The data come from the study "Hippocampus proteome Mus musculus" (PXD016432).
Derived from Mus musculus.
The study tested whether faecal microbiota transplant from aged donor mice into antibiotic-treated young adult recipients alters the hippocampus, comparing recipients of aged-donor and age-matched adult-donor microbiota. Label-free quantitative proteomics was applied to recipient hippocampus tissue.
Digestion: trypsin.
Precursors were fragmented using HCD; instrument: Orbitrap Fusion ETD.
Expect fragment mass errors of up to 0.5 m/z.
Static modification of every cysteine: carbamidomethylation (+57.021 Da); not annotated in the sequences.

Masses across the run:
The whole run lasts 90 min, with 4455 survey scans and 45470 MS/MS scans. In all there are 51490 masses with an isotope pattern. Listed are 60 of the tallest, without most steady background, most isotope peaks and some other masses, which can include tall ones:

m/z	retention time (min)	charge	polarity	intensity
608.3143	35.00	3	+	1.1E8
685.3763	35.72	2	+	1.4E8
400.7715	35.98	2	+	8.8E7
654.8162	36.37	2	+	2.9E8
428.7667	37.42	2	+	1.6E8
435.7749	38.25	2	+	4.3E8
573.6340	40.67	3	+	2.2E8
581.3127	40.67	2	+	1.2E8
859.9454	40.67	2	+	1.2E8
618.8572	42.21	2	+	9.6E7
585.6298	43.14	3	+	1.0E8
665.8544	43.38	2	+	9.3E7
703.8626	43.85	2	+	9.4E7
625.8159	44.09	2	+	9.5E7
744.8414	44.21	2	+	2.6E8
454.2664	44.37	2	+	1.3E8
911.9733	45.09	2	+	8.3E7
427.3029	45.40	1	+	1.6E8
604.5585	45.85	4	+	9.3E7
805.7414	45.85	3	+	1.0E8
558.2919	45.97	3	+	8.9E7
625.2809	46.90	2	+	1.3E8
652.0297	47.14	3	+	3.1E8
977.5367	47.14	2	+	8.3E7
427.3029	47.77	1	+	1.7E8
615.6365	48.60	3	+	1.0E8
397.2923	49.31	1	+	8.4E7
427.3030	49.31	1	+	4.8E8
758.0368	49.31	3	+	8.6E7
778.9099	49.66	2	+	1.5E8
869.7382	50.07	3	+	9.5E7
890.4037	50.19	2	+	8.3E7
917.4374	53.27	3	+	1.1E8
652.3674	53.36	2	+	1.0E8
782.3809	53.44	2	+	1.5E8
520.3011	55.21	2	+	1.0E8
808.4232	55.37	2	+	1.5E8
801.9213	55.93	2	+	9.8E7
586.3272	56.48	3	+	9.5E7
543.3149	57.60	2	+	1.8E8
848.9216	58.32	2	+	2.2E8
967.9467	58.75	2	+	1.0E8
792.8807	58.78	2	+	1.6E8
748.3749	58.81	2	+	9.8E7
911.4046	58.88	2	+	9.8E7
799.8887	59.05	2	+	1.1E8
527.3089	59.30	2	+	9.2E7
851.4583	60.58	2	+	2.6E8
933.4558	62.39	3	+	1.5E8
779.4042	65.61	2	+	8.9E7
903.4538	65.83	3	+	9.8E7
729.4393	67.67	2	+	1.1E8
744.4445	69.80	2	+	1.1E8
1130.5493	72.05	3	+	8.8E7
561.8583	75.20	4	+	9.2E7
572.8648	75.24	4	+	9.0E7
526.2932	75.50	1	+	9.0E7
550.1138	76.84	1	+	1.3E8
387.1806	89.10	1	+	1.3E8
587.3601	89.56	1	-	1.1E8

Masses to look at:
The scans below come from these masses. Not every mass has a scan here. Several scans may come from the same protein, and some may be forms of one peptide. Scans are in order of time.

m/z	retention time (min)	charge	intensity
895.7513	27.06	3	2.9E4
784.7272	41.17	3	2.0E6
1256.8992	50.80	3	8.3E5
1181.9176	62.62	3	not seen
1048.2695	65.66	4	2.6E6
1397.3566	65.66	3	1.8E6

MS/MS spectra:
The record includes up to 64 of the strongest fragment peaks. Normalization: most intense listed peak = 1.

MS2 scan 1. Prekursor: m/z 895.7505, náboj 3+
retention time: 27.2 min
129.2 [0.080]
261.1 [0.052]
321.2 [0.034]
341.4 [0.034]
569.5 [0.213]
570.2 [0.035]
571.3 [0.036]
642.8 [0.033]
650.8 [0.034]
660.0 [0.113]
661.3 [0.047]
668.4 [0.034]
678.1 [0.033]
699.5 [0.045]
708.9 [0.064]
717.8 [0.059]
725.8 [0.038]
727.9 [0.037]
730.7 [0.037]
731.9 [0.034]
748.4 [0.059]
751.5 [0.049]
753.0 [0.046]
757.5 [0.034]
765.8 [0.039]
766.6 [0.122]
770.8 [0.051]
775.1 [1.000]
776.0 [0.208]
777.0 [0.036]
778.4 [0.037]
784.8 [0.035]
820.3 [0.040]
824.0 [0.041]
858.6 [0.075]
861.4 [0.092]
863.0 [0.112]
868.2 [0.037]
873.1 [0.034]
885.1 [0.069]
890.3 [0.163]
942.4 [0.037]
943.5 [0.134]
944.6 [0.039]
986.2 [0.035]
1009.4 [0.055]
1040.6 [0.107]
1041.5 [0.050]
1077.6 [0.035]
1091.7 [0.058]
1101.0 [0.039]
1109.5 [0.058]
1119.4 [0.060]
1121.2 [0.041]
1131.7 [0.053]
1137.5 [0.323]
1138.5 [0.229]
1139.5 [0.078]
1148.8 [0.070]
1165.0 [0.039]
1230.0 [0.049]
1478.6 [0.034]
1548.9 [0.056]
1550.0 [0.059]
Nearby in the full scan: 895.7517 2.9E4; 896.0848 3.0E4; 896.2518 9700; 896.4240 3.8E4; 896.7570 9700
Ions assigned: y8 = 943.5, y9 +P = 1040.6, y10 +P = 1137.5, y10++ = 569.5, y13++ +KDD = 748.4, y20++ = 1230.0, b3 +KVI = 341.4, b10++ = 660.0, b12 +DD = 1548.9, b12++ = 775.1, b19++ = 1148.8, y1-H2O = 129.2, b14-H2O++ = 863.0, y8 iso1 = 944.6, y9 iso1 = 1041.5, y10 iso1 = 1138.5, b12 iso1 = 1550.0
Leading candidate: KVIQWCTHHKDDPPPPEDDENK
Reliability: 99%
Source protein: S-phase kinase-associated protein 1 (Skp1, Q9WTX5)

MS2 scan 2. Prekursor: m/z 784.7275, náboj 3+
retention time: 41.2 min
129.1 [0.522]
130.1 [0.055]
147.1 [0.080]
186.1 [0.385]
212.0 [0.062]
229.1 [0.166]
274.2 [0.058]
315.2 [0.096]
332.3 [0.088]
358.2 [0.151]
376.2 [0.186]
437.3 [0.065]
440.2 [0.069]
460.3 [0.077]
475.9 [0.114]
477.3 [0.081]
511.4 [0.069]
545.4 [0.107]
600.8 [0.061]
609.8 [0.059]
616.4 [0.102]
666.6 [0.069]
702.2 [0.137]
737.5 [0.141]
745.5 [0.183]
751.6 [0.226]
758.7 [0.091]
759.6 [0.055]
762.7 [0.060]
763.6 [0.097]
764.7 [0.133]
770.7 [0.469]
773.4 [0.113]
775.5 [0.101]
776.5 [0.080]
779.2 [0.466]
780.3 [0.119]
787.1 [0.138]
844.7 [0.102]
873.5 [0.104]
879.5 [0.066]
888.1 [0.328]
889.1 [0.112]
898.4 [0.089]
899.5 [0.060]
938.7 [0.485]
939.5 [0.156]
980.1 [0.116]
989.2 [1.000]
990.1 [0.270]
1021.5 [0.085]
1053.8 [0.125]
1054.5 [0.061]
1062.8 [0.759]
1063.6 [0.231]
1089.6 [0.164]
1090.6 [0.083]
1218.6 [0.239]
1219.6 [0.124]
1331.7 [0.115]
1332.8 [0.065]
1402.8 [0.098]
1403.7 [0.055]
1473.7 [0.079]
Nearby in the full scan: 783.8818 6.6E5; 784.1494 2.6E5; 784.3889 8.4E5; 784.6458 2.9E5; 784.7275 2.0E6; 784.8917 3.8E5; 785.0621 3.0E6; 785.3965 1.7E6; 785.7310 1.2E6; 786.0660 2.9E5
Ions assigned: y1 +K = 147.1, y3 +NA = 332.3, y6 +GVQ = 616.4, y8 +KE = 873.5, y8++ = 437.3, y10 +TD = 1089.6, y10++ = 545.4, y11 +E = 1218.6, y11++ = 609.8, y12 +I = 1331.7, y12++ = 666.6, y13 +A = 1402.8, y13++ = 702.2, y14 +A = 1473.7, y14++ = 737.5, y15++ +V = 787.1, y16++ +D = 844.7, y17++ +S = 888.1, y18++ +T = 938.7, y19++ +T = 989.2, y20++ +F = 1062.8, y21+++ +K = 751.6, b2 +(+43.01)-GK = 229.1, b3 +F = 376.2, b4 +T = 477.3, b8++ = 440.2, b9++ +A = 475.9, b10 +A = 1021.5, b10++ = 511.4, y1-H2O = 129.1, y3-NH3 = 315.2, y11-H2O++ = 600.8, y19-H2O++ = 980.1, y20-H2O++ = 1053.8, b2-NH3 = 212.0, b3-H2O = 358.2, y10 iso1 = 1090.6, y11 iso1 = 1219.6, y12 iso1 = 1332.8, y13 iso1 = 1403.7
Leading candidate: (+43.01)-GKFTTSDVAAIETDKEGVQNAK
Reliability: 80%
Source protein: Hexokinase-1 (Hk1, P17710), if the peptide is right

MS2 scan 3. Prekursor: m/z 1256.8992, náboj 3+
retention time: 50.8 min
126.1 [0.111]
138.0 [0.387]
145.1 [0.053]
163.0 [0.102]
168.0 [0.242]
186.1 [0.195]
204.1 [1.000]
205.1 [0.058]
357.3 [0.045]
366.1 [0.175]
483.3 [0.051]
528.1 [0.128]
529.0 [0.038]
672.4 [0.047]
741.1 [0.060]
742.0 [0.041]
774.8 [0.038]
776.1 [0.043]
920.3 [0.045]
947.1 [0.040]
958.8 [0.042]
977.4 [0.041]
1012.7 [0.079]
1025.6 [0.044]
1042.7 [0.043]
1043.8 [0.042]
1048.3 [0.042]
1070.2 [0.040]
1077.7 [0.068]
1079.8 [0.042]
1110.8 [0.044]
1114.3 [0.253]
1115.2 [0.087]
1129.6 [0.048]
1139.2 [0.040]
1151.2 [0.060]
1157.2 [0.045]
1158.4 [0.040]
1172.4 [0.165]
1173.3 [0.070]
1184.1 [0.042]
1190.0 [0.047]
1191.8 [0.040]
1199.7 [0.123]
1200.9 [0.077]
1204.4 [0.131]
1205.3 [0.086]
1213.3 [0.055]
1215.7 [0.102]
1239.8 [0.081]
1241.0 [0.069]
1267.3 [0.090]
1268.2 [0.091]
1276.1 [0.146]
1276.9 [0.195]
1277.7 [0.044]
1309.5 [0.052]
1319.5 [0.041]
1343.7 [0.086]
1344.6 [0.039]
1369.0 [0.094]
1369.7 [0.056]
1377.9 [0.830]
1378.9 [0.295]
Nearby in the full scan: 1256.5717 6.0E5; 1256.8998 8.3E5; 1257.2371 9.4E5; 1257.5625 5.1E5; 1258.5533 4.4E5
Ions assigned: none made
Leading candidate: none found

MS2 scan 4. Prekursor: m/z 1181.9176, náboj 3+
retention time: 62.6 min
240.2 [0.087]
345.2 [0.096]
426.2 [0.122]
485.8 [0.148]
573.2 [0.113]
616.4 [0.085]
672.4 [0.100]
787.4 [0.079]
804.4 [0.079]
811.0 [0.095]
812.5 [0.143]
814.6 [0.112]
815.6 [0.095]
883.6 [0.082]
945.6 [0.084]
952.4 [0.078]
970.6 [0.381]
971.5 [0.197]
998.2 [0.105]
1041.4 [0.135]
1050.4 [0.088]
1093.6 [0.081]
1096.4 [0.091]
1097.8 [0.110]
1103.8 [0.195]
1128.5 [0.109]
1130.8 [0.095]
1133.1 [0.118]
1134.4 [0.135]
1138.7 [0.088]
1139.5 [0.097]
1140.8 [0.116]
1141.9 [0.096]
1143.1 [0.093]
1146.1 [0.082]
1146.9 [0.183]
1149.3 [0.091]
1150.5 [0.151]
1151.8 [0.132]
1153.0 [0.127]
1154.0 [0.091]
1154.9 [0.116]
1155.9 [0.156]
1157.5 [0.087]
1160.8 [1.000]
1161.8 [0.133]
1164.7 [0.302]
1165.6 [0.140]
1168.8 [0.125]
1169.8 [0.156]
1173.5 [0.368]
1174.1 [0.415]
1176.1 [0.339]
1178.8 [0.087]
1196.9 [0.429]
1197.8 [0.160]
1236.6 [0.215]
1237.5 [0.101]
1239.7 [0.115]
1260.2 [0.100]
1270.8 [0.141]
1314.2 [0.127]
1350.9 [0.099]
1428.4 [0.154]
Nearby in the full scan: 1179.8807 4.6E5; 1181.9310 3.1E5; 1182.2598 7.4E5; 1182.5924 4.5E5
Ions assigned: y5 = 616.4, y7 +PV = 812.5, y8 +A = 883.6, y19++ = 998.2, y20++ +S = 1041.4, y23++ +PTI = 1196.9, y24++ +F = 1270.8, y25++ +S = 1314.2, y27++ +DL = 1428.4, y27+++ = 952.4, b7 = 804.4, y18-H2O++ = 945.6, b2-NH3 = 240.2, b4-NH3 = 426.2, b5-NH3 = 573.2, b6-NH3 = 672.4, b7-NH3 = 787.4, b10-NH3 = 1134.4, y32+++ or y22-H2O++ = 1139.5, prec-H2O+++ = 1176.1
Leading candidate: QQADFVDLSFPTISSTGPN(+0.98)GAIIHYAPVPETNR
Reliability: 65%
Source protein: Xaa-Pro aminopeptidase 1 (Xpnpep1, Q6P1B1), if the peptide is right

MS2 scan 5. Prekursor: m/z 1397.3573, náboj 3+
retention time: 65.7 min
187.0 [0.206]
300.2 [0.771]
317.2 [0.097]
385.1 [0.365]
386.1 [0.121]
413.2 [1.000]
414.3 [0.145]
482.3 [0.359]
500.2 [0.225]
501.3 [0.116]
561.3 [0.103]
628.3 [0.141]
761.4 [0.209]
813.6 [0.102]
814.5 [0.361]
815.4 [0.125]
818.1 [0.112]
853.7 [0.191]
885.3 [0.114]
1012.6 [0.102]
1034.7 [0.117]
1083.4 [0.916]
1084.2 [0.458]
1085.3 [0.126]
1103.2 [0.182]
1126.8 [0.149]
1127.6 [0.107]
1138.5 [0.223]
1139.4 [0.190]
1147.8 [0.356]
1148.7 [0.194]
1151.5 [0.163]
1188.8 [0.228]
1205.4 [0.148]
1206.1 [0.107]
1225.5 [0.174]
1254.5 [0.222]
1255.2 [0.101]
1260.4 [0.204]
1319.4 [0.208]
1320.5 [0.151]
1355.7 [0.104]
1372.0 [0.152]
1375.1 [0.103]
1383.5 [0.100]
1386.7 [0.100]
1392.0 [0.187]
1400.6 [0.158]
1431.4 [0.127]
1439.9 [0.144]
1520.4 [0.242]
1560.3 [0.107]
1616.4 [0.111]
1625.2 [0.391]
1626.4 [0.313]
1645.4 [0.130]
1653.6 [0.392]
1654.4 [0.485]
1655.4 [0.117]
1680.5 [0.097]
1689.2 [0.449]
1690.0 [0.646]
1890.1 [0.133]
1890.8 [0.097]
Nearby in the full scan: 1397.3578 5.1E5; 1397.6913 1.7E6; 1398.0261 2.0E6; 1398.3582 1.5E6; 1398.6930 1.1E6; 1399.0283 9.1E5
Ions assigned: y3 +LGK = 317.2, y5 +DE = 561.3, y7 +TV = 761.4, y11 = 1151.5, y15++ = 818.1, y16++ +A = 853.7, y19++ +PQH = 1034.7, y20++ +P = 1083.4, y21++ +E = 1147.8, y22++ +D = 1205.4, y24++ +EV = 1319.4, y25++ +Q = 1383.5, y26++ +L = 1439.9, y29++ +PLC = 1625.2, y30++ +G = 1653.6, y31++ +A = 1689.2, b3 +(+42.01)-AAD = 300.2, b4 +I = 413.2, b5 +S = 500.2, b6 +Q = 628.3, b7 +W = 814.5, b8 +A = 885.3, b27++ = 1520.4, y2-NH3 = 187.0, b4 iso1 = 414.3, b7 iso1 = 815.4
Leading candidate: (+42.01)-AADISQWAGPLCLQEVDEPPQHALRVDYAGVTVDELGK
Reliability: 99%
Source protein: Phosphatidylethanolamine-binding protein 1 (Pebp1, P70296)

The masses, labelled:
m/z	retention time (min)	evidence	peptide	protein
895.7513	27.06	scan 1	KVIQWCTHHKDDPPPPEDDENK	Skp1
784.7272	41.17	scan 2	(+43.01)-GKFTTSDVAAIETDKEGVQNAK (uncertain)	Hk1, if the peptide is right
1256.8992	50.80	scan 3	no label	-
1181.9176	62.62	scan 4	QQADFVDLSFPTISSTGPN(+0.98)GAIIHYAPVPETNR (uncertain)	Xpnpep1, if the peptide is right
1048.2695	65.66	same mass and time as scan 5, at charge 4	(+42.01)-AADISQWAGPLCLQEVDEPPQHALRVDYAGVTVDELGK	Pebp1
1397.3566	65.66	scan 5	(+42.01)-AADISQWAGPLCLQEVDEPPQHALRVDYAGVTVDELGK	Pebp1